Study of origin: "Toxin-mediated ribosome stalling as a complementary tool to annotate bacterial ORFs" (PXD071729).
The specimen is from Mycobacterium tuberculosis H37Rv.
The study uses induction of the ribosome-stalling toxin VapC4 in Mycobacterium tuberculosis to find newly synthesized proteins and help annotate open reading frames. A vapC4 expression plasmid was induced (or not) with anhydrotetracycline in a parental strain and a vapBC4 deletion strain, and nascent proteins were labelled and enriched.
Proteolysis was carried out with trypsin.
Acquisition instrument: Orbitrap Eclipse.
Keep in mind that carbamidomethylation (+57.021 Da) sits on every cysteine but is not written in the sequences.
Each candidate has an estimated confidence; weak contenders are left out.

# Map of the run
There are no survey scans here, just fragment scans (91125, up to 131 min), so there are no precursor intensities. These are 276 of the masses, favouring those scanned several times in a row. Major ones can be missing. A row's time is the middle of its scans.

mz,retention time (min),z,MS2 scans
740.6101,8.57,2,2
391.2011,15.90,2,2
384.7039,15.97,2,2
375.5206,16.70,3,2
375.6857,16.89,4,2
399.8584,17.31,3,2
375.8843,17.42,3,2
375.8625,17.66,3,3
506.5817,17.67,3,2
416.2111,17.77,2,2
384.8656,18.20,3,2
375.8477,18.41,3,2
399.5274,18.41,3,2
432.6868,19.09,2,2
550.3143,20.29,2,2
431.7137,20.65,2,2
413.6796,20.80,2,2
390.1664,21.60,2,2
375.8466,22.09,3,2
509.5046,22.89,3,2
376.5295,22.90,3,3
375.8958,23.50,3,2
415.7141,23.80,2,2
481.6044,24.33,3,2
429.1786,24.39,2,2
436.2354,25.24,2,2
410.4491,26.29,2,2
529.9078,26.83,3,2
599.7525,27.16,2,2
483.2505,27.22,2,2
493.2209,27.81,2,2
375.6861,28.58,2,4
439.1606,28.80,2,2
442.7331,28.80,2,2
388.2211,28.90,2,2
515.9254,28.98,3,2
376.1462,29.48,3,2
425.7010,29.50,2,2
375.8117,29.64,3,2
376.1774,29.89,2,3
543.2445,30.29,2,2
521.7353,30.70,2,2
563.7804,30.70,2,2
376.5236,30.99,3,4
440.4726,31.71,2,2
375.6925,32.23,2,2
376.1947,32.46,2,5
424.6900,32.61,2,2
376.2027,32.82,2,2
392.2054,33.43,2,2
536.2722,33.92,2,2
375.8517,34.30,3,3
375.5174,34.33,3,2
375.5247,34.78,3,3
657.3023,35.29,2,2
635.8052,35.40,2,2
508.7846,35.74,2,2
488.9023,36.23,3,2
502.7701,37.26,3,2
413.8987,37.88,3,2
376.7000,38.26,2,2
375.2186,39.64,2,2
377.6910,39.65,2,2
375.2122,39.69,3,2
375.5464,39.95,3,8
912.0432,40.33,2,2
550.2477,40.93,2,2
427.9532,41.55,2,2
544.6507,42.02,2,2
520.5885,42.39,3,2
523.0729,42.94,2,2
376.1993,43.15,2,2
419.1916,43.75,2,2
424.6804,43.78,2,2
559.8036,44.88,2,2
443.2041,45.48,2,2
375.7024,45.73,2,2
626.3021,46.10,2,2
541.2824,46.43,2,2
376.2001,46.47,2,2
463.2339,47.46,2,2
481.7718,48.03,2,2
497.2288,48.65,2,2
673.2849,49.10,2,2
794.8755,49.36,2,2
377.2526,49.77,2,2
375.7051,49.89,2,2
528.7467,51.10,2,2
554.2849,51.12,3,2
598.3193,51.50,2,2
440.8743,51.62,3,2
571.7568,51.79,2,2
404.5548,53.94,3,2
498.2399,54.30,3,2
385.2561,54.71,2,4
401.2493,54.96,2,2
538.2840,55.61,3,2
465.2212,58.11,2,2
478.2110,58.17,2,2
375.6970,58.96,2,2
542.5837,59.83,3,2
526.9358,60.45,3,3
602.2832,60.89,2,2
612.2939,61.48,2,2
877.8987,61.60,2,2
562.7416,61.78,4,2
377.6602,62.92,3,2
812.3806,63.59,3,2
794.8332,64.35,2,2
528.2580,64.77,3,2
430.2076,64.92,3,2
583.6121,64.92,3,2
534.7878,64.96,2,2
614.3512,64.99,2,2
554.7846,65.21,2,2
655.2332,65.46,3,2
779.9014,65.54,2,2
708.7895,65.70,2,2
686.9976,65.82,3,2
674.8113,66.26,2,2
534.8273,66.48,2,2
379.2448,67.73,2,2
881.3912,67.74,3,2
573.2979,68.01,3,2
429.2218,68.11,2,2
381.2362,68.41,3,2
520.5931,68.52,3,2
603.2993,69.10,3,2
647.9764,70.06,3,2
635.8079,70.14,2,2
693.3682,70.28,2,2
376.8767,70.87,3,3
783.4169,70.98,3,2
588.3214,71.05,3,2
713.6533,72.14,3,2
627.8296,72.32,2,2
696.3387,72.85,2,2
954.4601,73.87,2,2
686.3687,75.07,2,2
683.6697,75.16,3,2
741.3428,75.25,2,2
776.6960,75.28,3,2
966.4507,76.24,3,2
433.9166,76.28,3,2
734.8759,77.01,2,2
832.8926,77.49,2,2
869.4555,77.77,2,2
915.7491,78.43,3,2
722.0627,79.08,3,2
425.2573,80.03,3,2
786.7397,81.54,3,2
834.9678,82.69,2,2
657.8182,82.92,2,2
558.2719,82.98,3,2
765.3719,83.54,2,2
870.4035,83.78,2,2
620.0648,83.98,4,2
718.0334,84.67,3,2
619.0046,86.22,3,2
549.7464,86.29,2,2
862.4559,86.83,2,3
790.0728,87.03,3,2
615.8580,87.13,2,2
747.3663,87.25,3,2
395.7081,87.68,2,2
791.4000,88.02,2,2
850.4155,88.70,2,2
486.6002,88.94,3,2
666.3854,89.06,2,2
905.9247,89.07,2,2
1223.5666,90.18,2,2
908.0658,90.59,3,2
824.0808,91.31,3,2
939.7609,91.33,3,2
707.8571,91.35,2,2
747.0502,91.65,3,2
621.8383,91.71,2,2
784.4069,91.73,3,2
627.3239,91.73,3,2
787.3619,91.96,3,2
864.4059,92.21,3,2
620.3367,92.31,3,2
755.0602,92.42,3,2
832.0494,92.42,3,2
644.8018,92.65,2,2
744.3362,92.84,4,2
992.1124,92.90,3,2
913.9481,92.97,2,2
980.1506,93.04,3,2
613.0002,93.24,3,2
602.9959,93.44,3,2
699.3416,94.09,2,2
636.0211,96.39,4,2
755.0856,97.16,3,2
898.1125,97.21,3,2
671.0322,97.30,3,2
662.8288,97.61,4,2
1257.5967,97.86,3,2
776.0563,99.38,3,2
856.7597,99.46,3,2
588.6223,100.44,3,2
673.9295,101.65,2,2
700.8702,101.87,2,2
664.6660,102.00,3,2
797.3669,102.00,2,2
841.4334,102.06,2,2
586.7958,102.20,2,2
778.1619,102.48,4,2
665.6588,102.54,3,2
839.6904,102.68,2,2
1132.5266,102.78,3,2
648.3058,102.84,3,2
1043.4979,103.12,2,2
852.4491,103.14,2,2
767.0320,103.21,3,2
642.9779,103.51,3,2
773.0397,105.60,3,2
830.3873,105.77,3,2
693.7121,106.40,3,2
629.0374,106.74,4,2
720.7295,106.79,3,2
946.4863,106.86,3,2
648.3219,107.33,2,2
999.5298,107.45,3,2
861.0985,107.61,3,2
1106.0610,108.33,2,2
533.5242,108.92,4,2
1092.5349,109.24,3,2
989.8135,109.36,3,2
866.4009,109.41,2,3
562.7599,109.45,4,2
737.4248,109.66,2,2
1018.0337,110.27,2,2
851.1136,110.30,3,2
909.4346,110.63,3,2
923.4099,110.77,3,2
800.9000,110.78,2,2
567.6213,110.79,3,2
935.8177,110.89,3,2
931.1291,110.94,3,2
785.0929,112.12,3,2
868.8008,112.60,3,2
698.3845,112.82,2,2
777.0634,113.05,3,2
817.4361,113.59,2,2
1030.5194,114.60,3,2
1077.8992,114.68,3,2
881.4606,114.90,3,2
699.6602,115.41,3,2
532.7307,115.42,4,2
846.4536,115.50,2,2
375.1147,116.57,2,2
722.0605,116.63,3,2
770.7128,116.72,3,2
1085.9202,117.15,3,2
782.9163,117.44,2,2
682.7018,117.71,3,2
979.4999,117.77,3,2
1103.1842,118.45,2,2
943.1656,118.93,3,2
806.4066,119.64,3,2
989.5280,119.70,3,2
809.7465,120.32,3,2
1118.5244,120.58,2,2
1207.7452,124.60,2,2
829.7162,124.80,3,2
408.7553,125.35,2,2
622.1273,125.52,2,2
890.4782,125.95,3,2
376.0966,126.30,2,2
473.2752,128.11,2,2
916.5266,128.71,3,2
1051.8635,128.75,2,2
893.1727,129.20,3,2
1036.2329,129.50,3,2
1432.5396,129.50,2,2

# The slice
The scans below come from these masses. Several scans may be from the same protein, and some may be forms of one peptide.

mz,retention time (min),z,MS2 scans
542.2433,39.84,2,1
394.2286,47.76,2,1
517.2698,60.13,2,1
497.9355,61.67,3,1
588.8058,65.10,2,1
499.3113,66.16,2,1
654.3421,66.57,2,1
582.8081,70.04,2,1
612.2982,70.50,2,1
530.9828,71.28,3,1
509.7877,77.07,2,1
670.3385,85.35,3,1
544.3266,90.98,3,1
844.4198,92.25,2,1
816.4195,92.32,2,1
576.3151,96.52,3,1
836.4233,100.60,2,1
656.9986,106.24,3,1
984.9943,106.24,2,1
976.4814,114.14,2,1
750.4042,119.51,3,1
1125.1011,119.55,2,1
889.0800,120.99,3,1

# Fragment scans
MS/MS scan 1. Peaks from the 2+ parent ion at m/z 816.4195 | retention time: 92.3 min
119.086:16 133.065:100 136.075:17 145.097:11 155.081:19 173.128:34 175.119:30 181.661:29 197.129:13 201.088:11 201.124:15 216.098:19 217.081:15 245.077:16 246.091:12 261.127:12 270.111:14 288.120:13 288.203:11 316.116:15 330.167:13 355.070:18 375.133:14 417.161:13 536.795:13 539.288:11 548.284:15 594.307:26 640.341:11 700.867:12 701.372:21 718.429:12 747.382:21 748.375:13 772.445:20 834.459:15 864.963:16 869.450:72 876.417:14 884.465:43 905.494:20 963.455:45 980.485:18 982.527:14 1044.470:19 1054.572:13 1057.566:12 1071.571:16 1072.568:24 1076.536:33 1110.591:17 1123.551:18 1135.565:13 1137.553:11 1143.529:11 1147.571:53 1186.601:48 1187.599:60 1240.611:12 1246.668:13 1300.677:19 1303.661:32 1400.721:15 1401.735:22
ID: NTIGVAISEAGAPFER
Estimated confidence: 99%
From: Uncharacterized protein Rv1502 (Rv1502, P9WLW7) (or a close relative)
Fragment ions: 175.12 [y1+] | 216.10 [b2+] | 539.29 [b6-NH3+] | 548.28 [y4+] | 747.38 [y7+] | 876.42 [y8+] | 963.46 [y9+] | 1076.54 [y10+] | 1147.57 [y11+] | 1303.66 [y13+]

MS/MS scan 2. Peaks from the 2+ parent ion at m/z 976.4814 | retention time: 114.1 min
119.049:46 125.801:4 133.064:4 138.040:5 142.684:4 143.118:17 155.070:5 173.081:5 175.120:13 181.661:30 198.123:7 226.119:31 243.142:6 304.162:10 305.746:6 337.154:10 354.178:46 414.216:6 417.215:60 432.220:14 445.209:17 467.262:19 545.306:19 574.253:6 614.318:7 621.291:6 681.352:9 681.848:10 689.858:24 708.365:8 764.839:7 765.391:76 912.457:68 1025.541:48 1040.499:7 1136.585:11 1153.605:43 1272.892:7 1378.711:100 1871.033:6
ID: [Gln->pyro-Glu]-QYGIEPQQLFGYLQER
Estimated confidence: 99%
From: Trigger factor (tig, P9WG55)
Fragment ions: 175.12 [y1+] | 198.12 [int PQ-CO] | 226.12 [int PQ] | 304.16 [y2+] | 354.18 [int PQQ] | 414.22 [y3-H2O+] | 417.22 [a4+] | 432.22 [y3+] | 445.21 [b4+] | 467.26 [int PQQL] | 545.31 [y4+] | 574.25 [b5+] | 681.35 [y11-NH3++] | 681.85 [y11-NH3++ 13C] | 689.86 [y11++] | 708.37 [y5+] | 765.39 [y6+] | 912.46 [y7+] | 1025.54 [y8+] | 1040.50 [b9+] | 1136.59 [y9-NH3+] | 1153.61 [y9+] | 1378.71 [y11+]

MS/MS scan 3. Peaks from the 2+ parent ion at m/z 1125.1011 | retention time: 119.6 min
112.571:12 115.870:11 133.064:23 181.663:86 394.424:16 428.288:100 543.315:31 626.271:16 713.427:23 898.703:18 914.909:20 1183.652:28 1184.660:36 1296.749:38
ID: LQDGPDVDLIEELVAVDPAIK
Estimated confidence: 90%
From: Aspartate aminotransferase (Rv3722c, O69689)
Fragment ions: 428.29 [y4+] | 543.32 [y5+] | 626.27 [b6+] | 713.43 [y7+] | 1183.65 [y11+] | 1184.66 [y11+ 13C] | 1296.75 [y12+]

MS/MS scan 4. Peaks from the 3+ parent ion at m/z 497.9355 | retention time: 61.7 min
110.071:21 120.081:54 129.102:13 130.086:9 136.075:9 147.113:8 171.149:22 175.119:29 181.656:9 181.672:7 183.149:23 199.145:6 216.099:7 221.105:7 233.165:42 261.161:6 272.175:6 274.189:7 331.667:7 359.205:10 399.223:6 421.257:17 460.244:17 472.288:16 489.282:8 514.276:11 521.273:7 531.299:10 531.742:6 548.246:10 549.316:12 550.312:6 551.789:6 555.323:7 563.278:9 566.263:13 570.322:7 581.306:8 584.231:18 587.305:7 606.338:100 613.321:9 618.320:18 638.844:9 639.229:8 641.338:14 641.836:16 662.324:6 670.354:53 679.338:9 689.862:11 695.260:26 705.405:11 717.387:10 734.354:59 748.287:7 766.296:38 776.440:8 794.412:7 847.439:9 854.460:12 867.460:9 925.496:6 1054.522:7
ID: IPGVAEAHVEGSLGR
Estimated confidence: 99%
From: Probable cation-transporting ATPase I (ctpI, P9WPS5)
Fragment ions: 110.07 [imm. H] | 175.12 [y1+] | 183.15 [a2+] | 359.21 [y7++] | 460.24 [y14+++] | 489.28 [y5+] | 549.32 [b6-H2O+] | 563.28 [y11++] | 618.32 [y6+] | 641.34 [y13++] | 641.84 [y13++ 13C] | 689.86 [y14++] | 717.39 [y7+] | 854.46 [y8+] | 925.50 [y9+] | 1054.52 [y10+]

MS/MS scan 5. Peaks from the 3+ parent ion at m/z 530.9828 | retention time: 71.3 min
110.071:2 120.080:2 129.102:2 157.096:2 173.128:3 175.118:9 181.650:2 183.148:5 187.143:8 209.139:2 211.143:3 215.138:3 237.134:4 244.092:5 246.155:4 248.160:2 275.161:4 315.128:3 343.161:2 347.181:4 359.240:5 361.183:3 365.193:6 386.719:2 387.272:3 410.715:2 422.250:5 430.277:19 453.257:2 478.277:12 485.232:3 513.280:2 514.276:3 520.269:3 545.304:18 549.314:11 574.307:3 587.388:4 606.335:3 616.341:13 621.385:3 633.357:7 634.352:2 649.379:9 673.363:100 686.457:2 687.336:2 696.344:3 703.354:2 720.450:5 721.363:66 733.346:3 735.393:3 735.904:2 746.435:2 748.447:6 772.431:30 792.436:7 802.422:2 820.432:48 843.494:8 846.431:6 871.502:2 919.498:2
ID: RPQAPVVPIISSAGAK
Estimated confidence: 90%
From: Probable cation-transporting ATPase I (ctpI, P9WPS5)
Fragment ions: 129.10 [y1-H2O+] | 237.13 [b2-NH3+] | 365.19 [b3-NH3+] | 422.25 [y9++] | 453.26 [b4+] | 520.27 [y6+] | 621.39 [a6+] | 633.36 [y7+] | 649.38 [b6+] | 720.45 [a7+] | 746.44 [y8+] | 748.45 [b7+] | 843.49 [y9+]
Further peaks fit a co-eluting peptide: HVQLAGDVVGADALAR (3+, m/z 531.29): 175.12 [y1+] | 246.16 [y2+] | 359.24 [y3+] | 430.28 [y4+] | 478.28 [b4+] | 545.30 [y5+] | 549.31 [b5+] | 606.34 [b6+] | 616.34 [y6+] | 673.36 [y7+] | 721.36 [b7+] | 772.43 [y8+] | 820.43 [b8+] | 871.50 [y9+] | 919.50 [b9+]

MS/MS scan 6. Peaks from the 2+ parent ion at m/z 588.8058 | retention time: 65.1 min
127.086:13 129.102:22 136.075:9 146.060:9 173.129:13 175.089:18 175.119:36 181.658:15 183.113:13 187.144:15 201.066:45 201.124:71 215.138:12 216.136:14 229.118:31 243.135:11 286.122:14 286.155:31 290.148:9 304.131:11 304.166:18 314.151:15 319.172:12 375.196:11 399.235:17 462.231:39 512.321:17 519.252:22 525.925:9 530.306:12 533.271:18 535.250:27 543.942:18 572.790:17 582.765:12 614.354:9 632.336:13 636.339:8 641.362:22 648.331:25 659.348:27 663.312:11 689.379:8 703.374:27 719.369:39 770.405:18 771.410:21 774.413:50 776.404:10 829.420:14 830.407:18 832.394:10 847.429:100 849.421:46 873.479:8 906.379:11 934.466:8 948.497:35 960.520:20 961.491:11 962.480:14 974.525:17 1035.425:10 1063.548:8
ID: AMTVAALSAADR
Estimated confidence: 99%
From: Probable transcriptional regulatory protein (Probably TetR-family) (Rv2506, O06169)
Fragment ions: 175.09 [a2+] | 175.12 [y1+] | 286.12 [b3-H2O+] | 290.15 [y2+] | 304.13 [b3+] | 519.25 [y5+] | 632.34 [y6+] | 703.37 [y7+] | 774.41 [y8+] | 873.48 [y9+] | 974.53 [y10+]
Further peaks fit a co-eluting peptide: RLEIEEM[Oxidation]ALSKEEDEASAER (4+, m/z 588.53): 375.20 [y3+] | 399.24 [b3+] | 462.23 [y4+] | 512.32 [b4+] | 533.27 [y5+] | 641.36 [b5+] | 770.41 [b6+] | 906.38 [y8+] | 1035.43 [y9+]

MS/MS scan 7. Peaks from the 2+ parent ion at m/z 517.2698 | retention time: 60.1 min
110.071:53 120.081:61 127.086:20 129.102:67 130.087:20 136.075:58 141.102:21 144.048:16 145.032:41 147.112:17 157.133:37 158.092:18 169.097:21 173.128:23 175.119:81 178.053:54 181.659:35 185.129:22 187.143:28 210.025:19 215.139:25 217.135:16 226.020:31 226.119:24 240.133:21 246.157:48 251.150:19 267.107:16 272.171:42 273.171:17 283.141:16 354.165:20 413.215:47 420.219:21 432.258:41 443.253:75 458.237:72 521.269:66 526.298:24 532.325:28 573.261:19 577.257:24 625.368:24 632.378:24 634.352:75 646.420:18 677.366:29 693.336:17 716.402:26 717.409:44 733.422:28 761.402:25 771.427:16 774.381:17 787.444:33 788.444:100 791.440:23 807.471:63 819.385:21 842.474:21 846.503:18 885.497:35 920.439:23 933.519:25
ID: IAYLDPDAR
Estimated confidence: 99%
From: Probable transport accessory protein MmpS2 (mmpS2, P9WJT3)
Fragment ions: 136.08 [imm. Y] | 157.13 [a2+] | 158.09 [y1-NH3+] | 175.12 [y1+] | 185.13 [b2+] | 246.16 [y2+] | 458.24 [y4+] | 573.26 [y5+] | 920.44 [y8+]

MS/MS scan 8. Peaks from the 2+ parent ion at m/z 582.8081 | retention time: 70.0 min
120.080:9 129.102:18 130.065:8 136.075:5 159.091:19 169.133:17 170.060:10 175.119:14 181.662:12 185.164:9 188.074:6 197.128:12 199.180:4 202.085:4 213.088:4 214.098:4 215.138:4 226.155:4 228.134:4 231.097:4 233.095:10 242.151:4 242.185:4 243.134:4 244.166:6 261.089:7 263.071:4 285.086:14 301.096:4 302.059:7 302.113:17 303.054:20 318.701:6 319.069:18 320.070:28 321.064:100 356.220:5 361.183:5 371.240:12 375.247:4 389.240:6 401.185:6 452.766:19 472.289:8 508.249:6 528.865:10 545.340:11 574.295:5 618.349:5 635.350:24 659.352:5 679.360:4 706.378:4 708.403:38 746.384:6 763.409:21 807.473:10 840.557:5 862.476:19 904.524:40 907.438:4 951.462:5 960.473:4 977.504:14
ID: MEPVYGTVIR
Estimated confidence: 99%
From: Possible acyltransferase (Rv3816c, O07807)
Fragment ions: 136.08 [imm. Y] | 175.12 [y1+] | 233.10 [a2+] | 261.09 [b2+] | 452.77 [y8++] | 545.34 [y5+] | 574.30 [prec-NH3++] | 708.40 [y6+] | 807.47 [y7+] | 904.52 [y8+]
Further peaks fit a co-eluting peptide: WDVQYTPVR (2+, m/z 582.30): 302.11 [b2+] | 371.24 [y3+] | 472.29 [y4+] | 635.35 [y5+] | 763.41 [y6+] | 862.48 [y7+] | 977.50 [y8+]

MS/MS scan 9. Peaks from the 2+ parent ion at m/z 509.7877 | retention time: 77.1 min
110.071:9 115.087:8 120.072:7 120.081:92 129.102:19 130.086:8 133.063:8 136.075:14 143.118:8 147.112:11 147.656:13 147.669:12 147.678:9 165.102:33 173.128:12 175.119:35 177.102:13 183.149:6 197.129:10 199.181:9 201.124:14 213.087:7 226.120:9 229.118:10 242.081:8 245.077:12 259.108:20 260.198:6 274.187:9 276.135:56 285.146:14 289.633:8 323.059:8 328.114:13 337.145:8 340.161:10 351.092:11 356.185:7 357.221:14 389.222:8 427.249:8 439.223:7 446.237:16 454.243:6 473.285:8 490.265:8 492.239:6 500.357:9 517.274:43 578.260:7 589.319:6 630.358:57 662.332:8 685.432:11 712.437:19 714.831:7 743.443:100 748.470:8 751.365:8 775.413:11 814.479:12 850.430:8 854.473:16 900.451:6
ID: FQLLAAAER
Estimated confidence: 99%
From: Probable transcriptional regulatory protein (Probably TetR-family) (Rv2506, O06169)
Fragment ions: 120.08 [imm. F] | 175.12 [y1+] | 259.11 [b2-NH3+] | 276.14 [b2+] | 389.22 [b3+] | 427.25 [y8-H2O++] | 446.24 [y4+] | 517.27 [y5+] | 630.36 [y6+] | 743.44 [y7+] | 854.47 [y8-NH3+]

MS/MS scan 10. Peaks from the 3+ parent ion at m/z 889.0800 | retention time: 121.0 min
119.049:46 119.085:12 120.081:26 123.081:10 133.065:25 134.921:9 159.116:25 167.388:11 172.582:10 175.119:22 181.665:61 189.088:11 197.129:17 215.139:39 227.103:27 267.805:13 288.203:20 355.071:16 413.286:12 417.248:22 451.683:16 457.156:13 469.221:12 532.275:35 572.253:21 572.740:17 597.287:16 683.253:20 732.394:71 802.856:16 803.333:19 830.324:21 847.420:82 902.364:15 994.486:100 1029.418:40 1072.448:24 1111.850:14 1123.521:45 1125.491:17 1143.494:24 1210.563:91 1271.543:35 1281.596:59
ID: ELPEPDDEFAQLASEFDSIDELR
Estimated confidence: 99%
From: Trigger factor (tig, P9WG55)
Fragment ions: 120.08 [imm. F] | 175.12 [y1+] | 215.14 [a2+] | 227.10 [int PE] | 288.20 [y2+] | 417.25 [y3+] | 457.16 [int EPDD] | 469.22 [b4+] | 532.28 [y4+] | 683.25 [int PEPDDE] | 732.39 [y6+] | 847.42 [y7+] | 994.49 [y8+] | 1072.45 [b9+] | 1123.52 [y9+] | 1125.49 [b10-H2O+] | 1143.49 [b10+] | 1210.56 [y10+] | 1271.54 [b11+] | 1281.60 [y11+]

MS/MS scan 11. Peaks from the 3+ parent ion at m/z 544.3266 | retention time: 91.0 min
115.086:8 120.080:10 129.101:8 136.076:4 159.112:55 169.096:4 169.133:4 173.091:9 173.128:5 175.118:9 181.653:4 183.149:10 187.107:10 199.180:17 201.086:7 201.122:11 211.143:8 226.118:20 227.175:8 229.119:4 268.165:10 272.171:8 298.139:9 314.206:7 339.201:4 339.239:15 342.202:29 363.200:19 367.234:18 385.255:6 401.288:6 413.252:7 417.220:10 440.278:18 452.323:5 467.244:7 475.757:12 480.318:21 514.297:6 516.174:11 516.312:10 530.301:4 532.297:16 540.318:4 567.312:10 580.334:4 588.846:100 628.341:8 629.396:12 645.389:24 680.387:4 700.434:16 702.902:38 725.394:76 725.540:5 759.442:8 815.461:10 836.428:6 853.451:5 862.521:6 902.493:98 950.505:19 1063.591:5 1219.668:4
ID: ILDIPAEPILRPGAR
Estimated confidence: 99%
From: Uncharacterized protein Rv1502 (Rv1502, P9WLW7) (or a close relative)
Fragment ions: 175.12 [y1+] | 199.18 [a2+] | 226.12 [int PGA] | 227.18 [b2+] | 298.14 [int PAE] | 314.21 [a3+] | 342.20 [b3+] | 440.28 [y8++] | 540.32 [y10++] | 580.33 [y11-NH3++] | 588.85 [y11++] | 645.39 [y12++] | 702.90 [y13++] | 759.44 [y14++] | 862.52 [y8-NH3+]
Further peaks fit a co-eluting peptide: SVSDALDILR (2+, m/z 544.80): 187.11 [b2+] | 401.29 [y3+] | 516.31 [y4+] | 629.40 [y5+] | 700.43 [y6+] | 815.46 [y7+] | 902.49 [y8+]

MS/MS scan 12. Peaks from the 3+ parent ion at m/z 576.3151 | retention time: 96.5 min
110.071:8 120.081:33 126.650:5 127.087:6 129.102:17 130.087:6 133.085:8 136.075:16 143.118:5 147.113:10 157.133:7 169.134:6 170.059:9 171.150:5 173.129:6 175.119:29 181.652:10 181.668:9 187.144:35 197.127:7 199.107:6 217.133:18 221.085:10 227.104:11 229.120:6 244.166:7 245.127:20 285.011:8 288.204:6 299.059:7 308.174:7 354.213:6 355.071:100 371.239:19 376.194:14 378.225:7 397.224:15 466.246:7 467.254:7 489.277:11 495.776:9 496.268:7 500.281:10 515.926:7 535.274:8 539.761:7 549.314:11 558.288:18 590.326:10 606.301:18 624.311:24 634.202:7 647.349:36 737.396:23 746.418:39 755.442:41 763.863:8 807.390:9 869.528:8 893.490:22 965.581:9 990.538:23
ID: AVHASSAIPFVFEPVR
Estimated confidence: 99%
From: Conserved transmembrane protein (Rv2037c, L0TB61)
Fragment ions: 110.07 [imm. H] | 120.08 [imm. F] | 143.12 [a2+] | 175.12 [y1+] | 308.17 [b3+] | 354.21 [y3-NH3+] | 371.24 [y3+] | 466.25 [b5+] | 495.78 [y8++] | 500.28 [y4+] | 606.30 [b7-H2O+] | 624.31 [b7+] | 647.35 [y5+] | 737.40 [b8+] | 746.42 [y6+] | 893.49 [y7+] | 990.54 [y8+]

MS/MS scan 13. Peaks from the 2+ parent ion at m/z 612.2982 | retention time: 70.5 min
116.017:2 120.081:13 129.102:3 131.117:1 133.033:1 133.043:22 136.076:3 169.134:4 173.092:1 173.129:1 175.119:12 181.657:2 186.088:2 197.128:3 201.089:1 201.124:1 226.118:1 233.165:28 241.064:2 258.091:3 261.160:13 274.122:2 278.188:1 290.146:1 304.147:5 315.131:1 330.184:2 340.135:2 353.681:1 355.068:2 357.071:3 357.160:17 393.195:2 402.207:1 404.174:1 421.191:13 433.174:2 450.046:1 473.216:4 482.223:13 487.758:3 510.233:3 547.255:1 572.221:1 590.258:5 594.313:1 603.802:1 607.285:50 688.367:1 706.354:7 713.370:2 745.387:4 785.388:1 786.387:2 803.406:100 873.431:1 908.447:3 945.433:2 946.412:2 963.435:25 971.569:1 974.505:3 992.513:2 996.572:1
ID: FLCPVPGYDR
Estimated confidence: 99%
From: Aspartate aminotransferase (Rv3722c, O69689)
Fragment ions: 120.08 [imm. F] | 133.04 [imm. C(cam)] | 136.08 [imm. Y] | 169.13 [int PV-CO] | 175.12 [y1+] | 197.13 [int PV] | 233.17 [a2+] | 258.09 [int CP] | 261.16 [b2+] | 274.12 [int LC] | 290.15 [y2+] | 304.15 [y5++] | 353.68 [y6++] | 357.16 [int CPV] | 393.20 [a3+] | 402.21 [y7++] | 421.19 [b3+] | 433.17 [int PGYD] | 473.22 [y8-H2O++] | 482.22 [y8++] | 510.23 [y4+] | 590.26 [y5-NH3+] | 607.29 [y5+] | 706.35 [y6+] | 786.39 [y7-NH3+] | 803.41 [y7+] | 945.43 [y8-H2O+] | 946.41 [y8-NH3+] | 963.44 [y8+]

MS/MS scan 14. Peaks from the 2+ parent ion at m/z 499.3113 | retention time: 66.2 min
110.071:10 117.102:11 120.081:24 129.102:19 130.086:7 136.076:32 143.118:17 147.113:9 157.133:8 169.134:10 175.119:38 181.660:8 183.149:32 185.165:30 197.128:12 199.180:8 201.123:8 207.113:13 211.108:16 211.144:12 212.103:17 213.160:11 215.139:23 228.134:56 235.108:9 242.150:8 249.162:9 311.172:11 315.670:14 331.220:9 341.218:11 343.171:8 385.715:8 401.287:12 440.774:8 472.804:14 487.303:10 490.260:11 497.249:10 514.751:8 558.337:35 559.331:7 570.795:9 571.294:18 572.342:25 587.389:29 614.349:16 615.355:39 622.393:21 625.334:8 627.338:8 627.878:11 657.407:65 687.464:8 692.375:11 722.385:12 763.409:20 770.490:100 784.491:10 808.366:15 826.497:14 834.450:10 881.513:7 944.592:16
ID: VQIVAALQR
Estimated confidence: 99%
From: Probable cation-transporting ATPase I (ctpI, P9WPS5)
Fragment ions: 175.12 [y1+] | 211.11 [b2-NH3+] | 228.13 [b2+] | 242.15 [int VAA] | 341.22 [b3+] | 487.30 [y4+] | 558.34 [y5+] | 657.41 [y6+] | 770.49 [y7+] | 881.51 [y8-NH3+]

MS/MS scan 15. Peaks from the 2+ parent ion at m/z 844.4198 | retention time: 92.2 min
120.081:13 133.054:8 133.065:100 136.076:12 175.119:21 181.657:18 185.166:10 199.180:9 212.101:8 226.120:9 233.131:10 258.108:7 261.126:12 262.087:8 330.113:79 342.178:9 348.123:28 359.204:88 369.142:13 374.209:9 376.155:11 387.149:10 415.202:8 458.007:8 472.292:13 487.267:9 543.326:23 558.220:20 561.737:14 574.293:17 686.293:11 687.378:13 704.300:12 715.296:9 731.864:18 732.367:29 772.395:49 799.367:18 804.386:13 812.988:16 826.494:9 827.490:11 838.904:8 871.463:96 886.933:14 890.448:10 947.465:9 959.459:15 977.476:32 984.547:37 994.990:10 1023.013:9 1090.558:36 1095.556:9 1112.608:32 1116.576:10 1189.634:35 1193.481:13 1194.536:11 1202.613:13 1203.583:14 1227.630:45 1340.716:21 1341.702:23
ID: EAM[Oxidation]LDQIVNDALPSR
Estimated confidence: 99%
From: Trigger factor (tig, P9WG55)
Fragment ions: 175.12 [y1+] | 233.13 [int M[Oxidation]L-CO] | 261.13 [int M[Oxidation]L] | 330.11 [b3-H2O+] | 342.18 [y3-NH3+] | 348.12 [b3+] | 359.20 [y3+] | 376.16 [int M[Oxidation]LD] | 472.29 [y4+] | 543.33 [y5+] | 558.22 [b5-H2O+] | 772.40 [y7+] | 799.37 [b7-H2O+] | 871.46 [y8+] | 984.55 [y9+] | 1112.61 [y10+] | 1227.63 [y11+] | 1340.72 [y12+]
Further peaks fit a co-eluting peptide: EGAEIVISDIDEATVK (2+, m/z 844.93): 258.11 [b3+] | 387.15 [b4+] | 890.45 [y8+] | 977.48 [y9+] | 1090.56 [y10+] | 1189.63 [y11+]

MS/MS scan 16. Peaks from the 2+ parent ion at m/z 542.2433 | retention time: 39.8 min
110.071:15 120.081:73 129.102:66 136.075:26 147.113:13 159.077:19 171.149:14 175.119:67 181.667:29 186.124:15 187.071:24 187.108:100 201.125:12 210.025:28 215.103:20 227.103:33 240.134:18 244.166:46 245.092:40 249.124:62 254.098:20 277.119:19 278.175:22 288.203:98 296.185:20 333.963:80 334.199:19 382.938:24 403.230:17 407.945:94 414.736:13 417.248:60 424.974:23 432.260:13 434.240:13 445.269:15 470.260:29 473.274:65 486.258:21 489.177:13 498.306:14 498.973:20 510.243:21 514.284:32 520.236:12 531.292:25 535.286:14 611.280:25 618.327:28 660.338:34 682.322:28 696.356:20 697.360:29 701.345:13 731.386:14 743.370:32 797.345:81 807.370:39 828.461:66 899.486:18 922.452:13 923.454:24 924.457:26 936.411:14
ID: FEM[Oxidation]EQN[Deamidated]LR
Estimated confidence: 99%
From: Keratin, type I cytoskeletal 9 (KRT9, P35527, Homo sapiens) (or a close relative), a common contaminant
Fragment ions: 120.08 [imm. F] | 175.12 [y1+] | 249.12 [a2+] | 277.12 [b2+] | 288.20 [y2+] | 403.23 [y3+] | 510.24 [prec-CH4SO++] | 531.29 [y4+] | 660.34 [y5+] | 743.37 [y6-CH4SO+] | 807.37 [y6+] | 936.41 [y7+]

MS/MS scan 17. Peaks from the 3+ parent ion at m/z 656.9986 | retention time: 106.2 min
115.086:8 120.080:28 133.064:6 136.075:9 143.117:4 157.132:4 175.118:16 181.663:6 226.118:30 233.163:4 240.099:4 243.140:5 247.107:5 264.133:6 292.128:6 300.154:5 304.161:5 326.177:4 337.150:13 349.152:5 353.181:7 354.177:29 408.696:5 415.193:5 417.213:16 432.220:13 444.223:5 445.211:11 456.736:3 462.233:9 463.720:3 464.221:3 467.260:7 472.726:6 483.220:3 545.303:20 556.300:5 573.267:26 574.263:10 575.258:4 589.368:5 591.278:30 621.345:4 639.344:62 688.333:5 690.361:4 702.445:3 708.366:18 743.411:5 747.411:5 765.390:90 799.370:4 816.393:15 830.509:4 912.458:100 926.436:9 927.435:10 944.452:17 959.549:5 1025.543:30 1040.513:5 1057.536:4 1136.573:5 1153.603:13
Against scan 2, the neutral mass is about 17.03 Da heavier. The peaks in common include scan 2's y2+, y3+, y4+, y5+, y6+, y7+, y8+ and y9+. Shifted by that mass: scan 2's b4+ to 462.23, b5+ to 591.28, b9+ to 1057.54.
ID: QYGIEPQQLFGYLQER
Estimated confidence: 99%
From: Trigger factor (tig, P9WG55)
Fragment ions: 120.08 [imm. F] | 136.08 [imm. Y] | 175.12 [y1+] | 226.12 [int PQ] | 264.13 [a2+] | 292.13 [b2+] | 300.15 [int GIE] | 304.16 [y2+] | 349.15 [b3+] | 354.18 [int PQQ] | 415.19 [y3-NH3+] | 432.22 [y3+] | 444.22 [b4-H2O+] | 445.21 [b4-NH3+] | 456.74 [y7++] | 462.23 [b4+] | 467.26 [int PQQL] | 483.22 [int EPQQ] | 545.30 [y4+] | 573.27 [b5-H2O+] | 591.28 [b5+] | 688.33 [b6+] | 690.36 [y5-H2O+] | 708.37 [y5+] | 765.39 [y6+] | 799.37 [b7-NH3+] | 816.39 [b7+] | 912.46 [y7+] | 926.44 [b8-H2O+] | 927.44 [b8-NH3+] | 944.45 [b8+] | 1025.54 [y8+] | 1040.51 [b9-NH3+] | 1057.54 [b9+] | 1136.57 [y9-NH3+] | 1153.60 [y9+]

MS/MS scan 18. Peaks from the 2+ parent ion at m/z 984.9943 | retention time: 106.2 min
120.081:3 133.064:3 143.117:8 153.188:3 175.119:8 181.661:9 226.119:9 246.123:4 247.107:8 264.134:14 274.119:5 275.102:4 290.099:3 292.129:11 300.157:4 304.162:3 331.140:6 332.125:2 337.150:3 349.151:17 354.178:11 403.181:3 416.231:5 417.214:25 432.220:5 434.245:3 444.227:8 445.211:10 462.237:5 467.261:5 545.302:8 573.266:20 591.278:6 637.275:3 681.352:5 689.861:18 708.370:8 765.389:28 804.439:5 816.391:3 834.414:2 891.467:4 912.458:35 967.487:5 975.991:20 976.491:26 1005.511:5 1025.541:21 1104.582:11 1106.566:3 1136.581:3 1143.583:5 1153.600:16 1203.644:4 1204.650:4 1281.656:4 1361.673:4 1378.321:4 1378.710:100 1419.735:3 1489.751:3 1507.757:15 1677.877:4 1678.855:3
Same neutral mass as scan 17, in a different charge state and at about the same time. The peaks in common include that scan's y2+, y3+, y4+, y5+, y6+, y7+, y8+ and y9+.
ID: QYGIEPQQLFGYLQER
Estimated confidence: 99%
From: Trigger factor (tig, P9WG55)
Fragment ions: 120.08 [imm. F] | 175.12 [y1+] | 226.12 [int PQ] | 264.13 [a2+] | 274.12 [b2-H2O+] | 275.10 [b2-NH3+] | 292.13 [b2+] | 300.16 [int GIE] | 304.16 [y2+] | 331.14 [b3-H2O+] | 332.13 [b3-NH3+] | 349.15 [b3+] | 354.18 [int PQQ] | 432.22 [y3+] | 444.23 [b4-H2O+] | 445.21 [b4-NH3+] | 462.24 [b4+] | 467.26 [int PQQL] | 545.30 [y4+] | 573.27 [b5-H2O+] | 591.28 [b5+] | 681.35 [y11-NH3++] | 689.86 [y11++] | 708.37 [y5+] | 765.39 [y6+] | 816.39 [b7+] | 912.46 [y7+] | 975.99 [prec-H2O++] | 976.49 [prec-NH3++] | 1025.54 [y8+] | 1136.58 [y9-NH3+] | 1153.60 [y9+] | 1281.66 [y10+] | 1361.67 [y11-NH3+] | 1378.71 [y11+] | 1489.75 [y12-H2O+] | 1507.76 [y12+]
Further peaks fit a co-eluting peptide: SSDLFSQVVNSGPGSFLAR (2+, m/z 984.49): 290.10 [b3+] | 403.18 [b4+] | 804.44 [y8+] | 891.47 [y9+] | 1005.51 [y10+] | 1104.58 [y11+] | 1203.64 [y12+]

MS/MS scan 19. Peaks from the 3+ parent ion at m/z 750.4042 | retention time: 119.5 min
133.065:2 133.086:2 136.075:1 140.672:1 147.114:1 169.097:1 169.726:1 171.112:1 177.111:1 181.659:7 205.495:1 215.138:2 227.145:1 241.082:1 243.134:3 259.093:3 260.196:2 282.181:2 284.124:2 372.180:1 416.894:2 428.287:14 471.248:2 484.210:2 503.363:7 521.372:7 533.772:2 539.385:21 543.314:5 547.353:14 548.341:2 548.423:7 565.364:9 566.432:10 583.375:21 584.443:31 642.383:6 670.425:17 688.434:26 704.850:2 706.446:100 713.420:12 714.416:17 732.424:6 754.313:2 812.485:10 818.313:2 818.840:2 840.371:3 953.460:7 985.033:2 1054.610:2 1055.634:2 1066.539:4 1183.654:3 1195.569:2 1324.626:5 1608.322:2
The same neutral mass as scan 3, in a different charge state and at about the same time. Shared peaks include that scan's y4+, y5+, y7+ and y11+.
ID: LQDGPDVDLIEELVAVDPAIK
Estimated confidence: 99%
From: Aspartate aminotransferase (Rv3722c, O69689)
Fragment ions: 147.11 [y1+] | 260.20 [y2+] | 428.29 [y4+] | 543.31 [y5+] | 642.38 [y6+] | 713.42 [y7+] | 812.49 [y8+] | 840.37 [b8+] | 953.46 [b9+] | 1054.61 [y10+] | 1066.54 [b10+] | 1183.65 [y11+] | 1195.57 [b11+] | 1324.63 [b12+]

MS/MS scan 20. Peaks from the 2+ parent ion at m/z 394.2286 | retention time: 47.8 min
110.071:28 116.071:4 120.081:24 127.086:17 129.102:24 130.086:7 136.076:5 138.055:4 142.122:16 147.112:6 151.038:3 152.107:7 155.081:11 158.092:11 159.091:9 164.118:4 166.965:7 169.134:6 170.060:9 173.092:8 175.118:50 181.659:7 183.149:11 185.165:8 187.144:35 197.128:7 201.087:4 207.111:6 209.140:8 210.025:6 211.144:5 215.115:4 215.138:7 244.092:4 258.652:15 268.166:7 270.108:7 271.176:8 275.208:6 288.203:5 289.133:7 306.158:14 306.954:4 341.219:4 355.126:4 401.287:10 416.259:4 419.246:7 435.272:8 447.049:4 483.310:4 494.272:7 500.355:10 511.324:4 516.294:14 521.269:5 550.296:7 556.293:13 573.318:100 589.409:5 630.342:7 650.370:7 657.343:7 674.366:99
ID: ITGPIMR
Estimated confidence: 99%
From: Possible acyltransferase (Rv3816c, O07807)
Fragment ions: 127.09 [int GP-CO] | 155.08 [int GP] | 158.09 [y1-NH3+] | 175.12 [y1+] | 183.15 [int PI-CO] | 187.14 [a2+] | 197.13 [b2-H2O+] | 211.14 [int PI] | 215.14 [b2+] | 258.65 [y4++] | 268.17 [int GPI] | 289.13 [y2-NH3+] | 306.16 [y2+] | 419.25 [y3+] | 516.29 [y4+] | 556.29 [y5-NH3+] | 573.32 [y5+] | 657.34 [y6-NH3+] | 674.37 [y6+]

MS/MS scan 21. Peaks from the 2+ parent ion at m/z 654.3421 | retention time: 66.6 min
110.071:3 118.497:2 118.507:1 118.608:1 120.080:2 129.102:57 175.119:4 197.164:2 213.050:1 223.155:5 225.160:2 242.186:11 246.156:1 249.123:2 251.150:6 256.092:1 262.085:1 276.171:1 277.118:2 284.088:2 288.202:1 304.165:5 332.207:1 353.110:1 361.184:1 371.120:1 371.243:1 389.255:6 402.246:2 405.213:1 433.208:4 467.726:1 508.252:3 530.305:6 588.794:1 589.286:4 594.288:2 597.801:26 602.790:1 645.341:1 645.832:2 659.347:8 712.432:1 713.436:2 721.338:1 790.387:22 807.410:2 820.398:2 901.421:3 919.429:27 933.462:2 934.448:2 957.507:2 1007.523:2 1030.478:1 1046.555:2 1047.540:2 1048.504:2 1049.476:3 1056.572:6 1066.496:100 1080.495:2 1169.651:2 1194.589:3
ID: IKFEMEQNLR
Estimated confidence: 99%
From: Keratin, type I cytoskeletal 9 (KRT9, P35527, Homo sapiens) (or a close relative), a common contaminant
Fragment ions: 120.08 [imm. F] | 175.12 [y1+] | 225.16 [b2-NH3+] | 242.19 [b2+] | 249.12 [int FE-CO] | 276.17 [int KF] | 277.12 [int FE] | 288.20 [y2+] | 371.24 [b3-H2O+] | 389.26 [b3+] | 402.25 [y3+] | 405.21 [int KFE] | 530.31 [y4+] | 588.79 [y9-H2O++] | 589.29 [y9-NH3++] | 597.80 [y9++] | 645.34 [prec-H2O++] | 645.83 [prec-NH3++] | 659.35 [y5+] | 790.39 [y6+] | 901.42 [y7-H2O+] | 919.43 [y7+] | 1049.48 [y8-NH3+] | 1066.50 [y8+] | 1194.59 [y9+]

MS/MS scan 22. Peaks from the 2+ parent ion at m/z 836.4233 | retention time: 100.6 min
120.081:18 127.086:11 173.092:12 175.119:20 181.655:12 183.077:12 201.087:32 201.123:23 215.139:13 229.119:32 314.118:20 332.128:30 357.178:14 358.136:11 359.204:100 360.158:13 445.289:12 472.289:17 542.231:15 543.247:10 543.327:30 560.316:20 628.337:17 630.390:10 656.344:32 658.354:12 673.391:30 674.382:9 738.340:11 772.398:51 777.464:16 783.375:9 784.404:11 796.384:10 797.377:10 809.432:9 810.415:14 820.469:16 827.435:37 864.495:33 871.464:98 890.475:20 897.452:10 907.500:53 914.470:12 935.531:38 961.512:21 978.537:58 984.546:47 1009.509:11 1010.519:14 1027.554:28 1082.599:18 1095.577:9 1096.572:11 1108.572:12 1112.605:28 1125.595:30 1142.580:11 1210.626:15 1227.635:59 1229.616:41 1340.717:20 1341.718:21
Relative to scan 15, the neutral mass is about 15.99 Da lighter. Shared peaks include scan 15's y4+, y5+, y7+, y8+, y9+, y10+, y11+ and y12+. Shifted by that mass: scan 15's b3+ to 332.13.
ID: EAMLDQIVNDALPSR
Estimated confidence: 99%
From: Trigger factor (tig, P9WG55)
Fragment ions: 173.09 [a2+] | 175.12 [y1+] | 183.08 [b2-H2O+] | 201.09 [b2+] | 201.12 [int LD-CO] | 229.12 [int LD] | 314.12 [b3-H2O+] | 332.13 [b3+] | 357.18 [int LDQ] | 359.20 [y3+] | 360.16 [int MLD] | 472.29 [y4+] | 542.23 [b5-H2O+] | 543.33 [y5+] | 658.35 [y6+] | 772.40 [y7+] | 783.38 [b7-H2O+] | 871.46 [y8+] | 984.55 [y9+] | 1095.58 [y10-NH3+] | 1096.57 [y10-NH3+ 13C] | 1112.61 [y10+] | 1227.64 [y11+] | 1340.72 [y12+] | 1341.72 [y12+ 13C]

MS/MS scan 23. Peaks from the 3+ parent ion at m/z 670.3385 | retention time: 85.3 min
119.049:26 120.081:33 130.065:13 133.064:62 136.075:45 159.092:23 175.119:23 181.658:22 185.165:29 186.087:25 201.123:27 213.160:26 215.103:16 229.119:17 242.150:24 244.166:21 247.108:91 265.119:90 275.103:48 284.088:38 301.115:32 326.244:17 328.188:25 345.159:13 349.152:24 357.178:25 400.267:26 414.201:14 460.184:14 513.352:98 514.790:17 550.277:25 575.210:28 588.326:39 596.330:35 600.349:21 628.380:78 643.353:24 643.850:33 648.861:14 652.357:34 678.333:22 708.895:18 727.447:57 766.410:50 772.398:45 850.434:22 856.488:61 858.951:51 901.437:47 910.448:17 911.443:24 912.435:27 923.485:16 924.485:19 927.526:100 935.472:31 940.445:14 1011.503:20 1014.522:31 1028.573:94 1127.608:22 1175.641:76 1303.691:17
ID: EYGQDLQFTAEVDIRPK
Estimated confidence: 99%
From: Trigger factor (tig, P9WG55)
Fragment ions: 120.08 [imm. F] | 136.08 [imm. Y] | 186.09 [int GQ] | 201.12 [int DL-CO] | 215.10 [int VD] | 229.12 [int DL] | 242.15 [int LQ] | 244.17 [y2+] | 265.12 [a2+] | 275.10 [b2-H2O+] | 301.12 [int GQD] | 328.19 [int VDI] | 349.15 [int YGQ] | 357.18 [int QDL] | 400.27 [y3+] | 414.20 [int GQDL] | 460.18 [b4-H2O+] | 513.35 [y4+] | 514.79 [y9++] | 575.21 [b5-H2O+] | 588.33 [y10++] | 628.38 [y5+] | 643.35 [y11-H2O++] | 643.85 [y11-H2O++ 13C] | 652.36 [y11++] | 708.90 [y12++] | 727.45 [y6+] | 766.41 [y13++] | 850.43 [y15-NH3++] | 856.49 [y7+] | 858.95 [y15++] | 927.53 [y8+] | 1028.57 [y9+] | 1175.64 [y10+] | 1303.69 [y11+]

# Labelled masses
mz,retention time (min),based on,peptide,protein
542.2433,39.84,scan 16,FEM[Oxidation]EQN[Deamidated]LR,"KRT9 of Homo sapiens (or a close relative), a contaminant"
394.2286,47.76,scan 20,ITGPIMR,Possible acyltransferase (O07807)
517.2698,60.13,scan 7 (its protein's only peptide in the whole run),IAYLDPDAR,mmpS2 (rests on one peptide)
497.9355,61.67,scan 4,IPGVAEAHVEGSLGR,ctpI
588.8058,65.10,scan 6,AMTVAALSAADR,Probable transcriptional regulatory protein (Probably TetR-family) (O06169)
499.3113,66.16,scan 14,VQIVAALQR,ctpI
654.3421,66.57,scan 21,IKFEMEQNLR,"KRT9 of Homo sapiens (or a close relative), a contaminant"
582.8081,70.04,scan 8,MEPVYGTVIR,Possible acyltransferase (O07807)
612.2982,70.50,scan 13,FLCPVPGYDR,Rv3722c
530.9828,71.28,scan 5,RPQAPVVPIISSAGAK,ctpI
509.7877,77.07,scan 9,FQLLAAAER,Probable transcriptional regulatory protein (Probably TetR-family) (O06169)
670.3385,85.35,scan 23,EYGQDLQFTAEVDIRPK,tig
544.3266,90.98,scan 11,ILDIPAEPILRPGAR,Rv1502 (or a close relative)
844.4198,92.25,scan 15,EAM[Oxidation]LDQIVNDALPSR,tig
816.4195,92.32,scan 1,NTIGVAISEAGAPFER,Rv1502 (or a close relative)
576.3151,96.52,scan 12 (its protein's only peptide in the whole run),AVHASSAIPFVFEPVR,Conserved transmembrane protein (L0TB61) (rests on one peptide)
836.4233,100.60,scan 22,EAMLDQIVNDALPSR,tig
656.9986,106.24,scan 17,QYGIEPQQLFGYLQER,tig
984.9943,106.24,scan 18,QYGIEPQQLFGYLQER,tig
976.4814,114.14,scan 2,[Gln->pyro-Glu]-QYGIEPQQLFGYLQER,tig
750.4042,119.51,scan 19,LQDGPDVDLIEELVAVDPAIK,Rv3722c
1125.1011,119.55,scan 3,LQDGPDVDLIEELVAVDPAIK,Rv3722c
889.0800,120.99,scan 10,ELPEPDDEFAQLASEFDSIDELR,tig

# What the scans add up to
- Scans 1 and 11: 2 peptides of Uncharacterized protein Rv1502 (Rv1502, P9WLW7). These scans cover residues 64-78 and 115-130 of its 299 residues. Each could also come from a close relative.
- Scans 2, 10, 15, 17, 18, 22 and 23: 4 peptides of Trigger factor (tig, P9WG55). These scans cover residues 61-75, 99-115, 241-263 and 383-398 of its 466 residues.
- Scans 3, 13 and 19: 2 peptides of Aspartate aminotransferase (Rv3722c, O69689). These scans cover residues 132-141 and 159-179 of its 435 residues.
- Scans 4, 5 and 14: 3 peptides of Probable cation-transporting ATPase I (ctpI, P9WPS5). These scans cover residues 113-127, 291-306 and 1322-1330 of its 1632 residues.
- Scans 6 and 9: 2 peptides of Probable transcriptional regulatory protein (Probably TetR-family) (Rv2506, O06169). These scans cover residues 28-36 and 202-213 of its 215 residues.
- Scans 8 and 20: 2 peptides of Possible acyltransferase (Rv3816c, O07807). These scans cover residues 1-10 and 78-84 of its 259 residues.
- Scans 16 and 21: 2 peptides of Keratin, type I cytoskeletal 9 (KRT9, P35527, Homo sapiens), a common contaminant. These scans cover residues 241-250 of its 623 residues.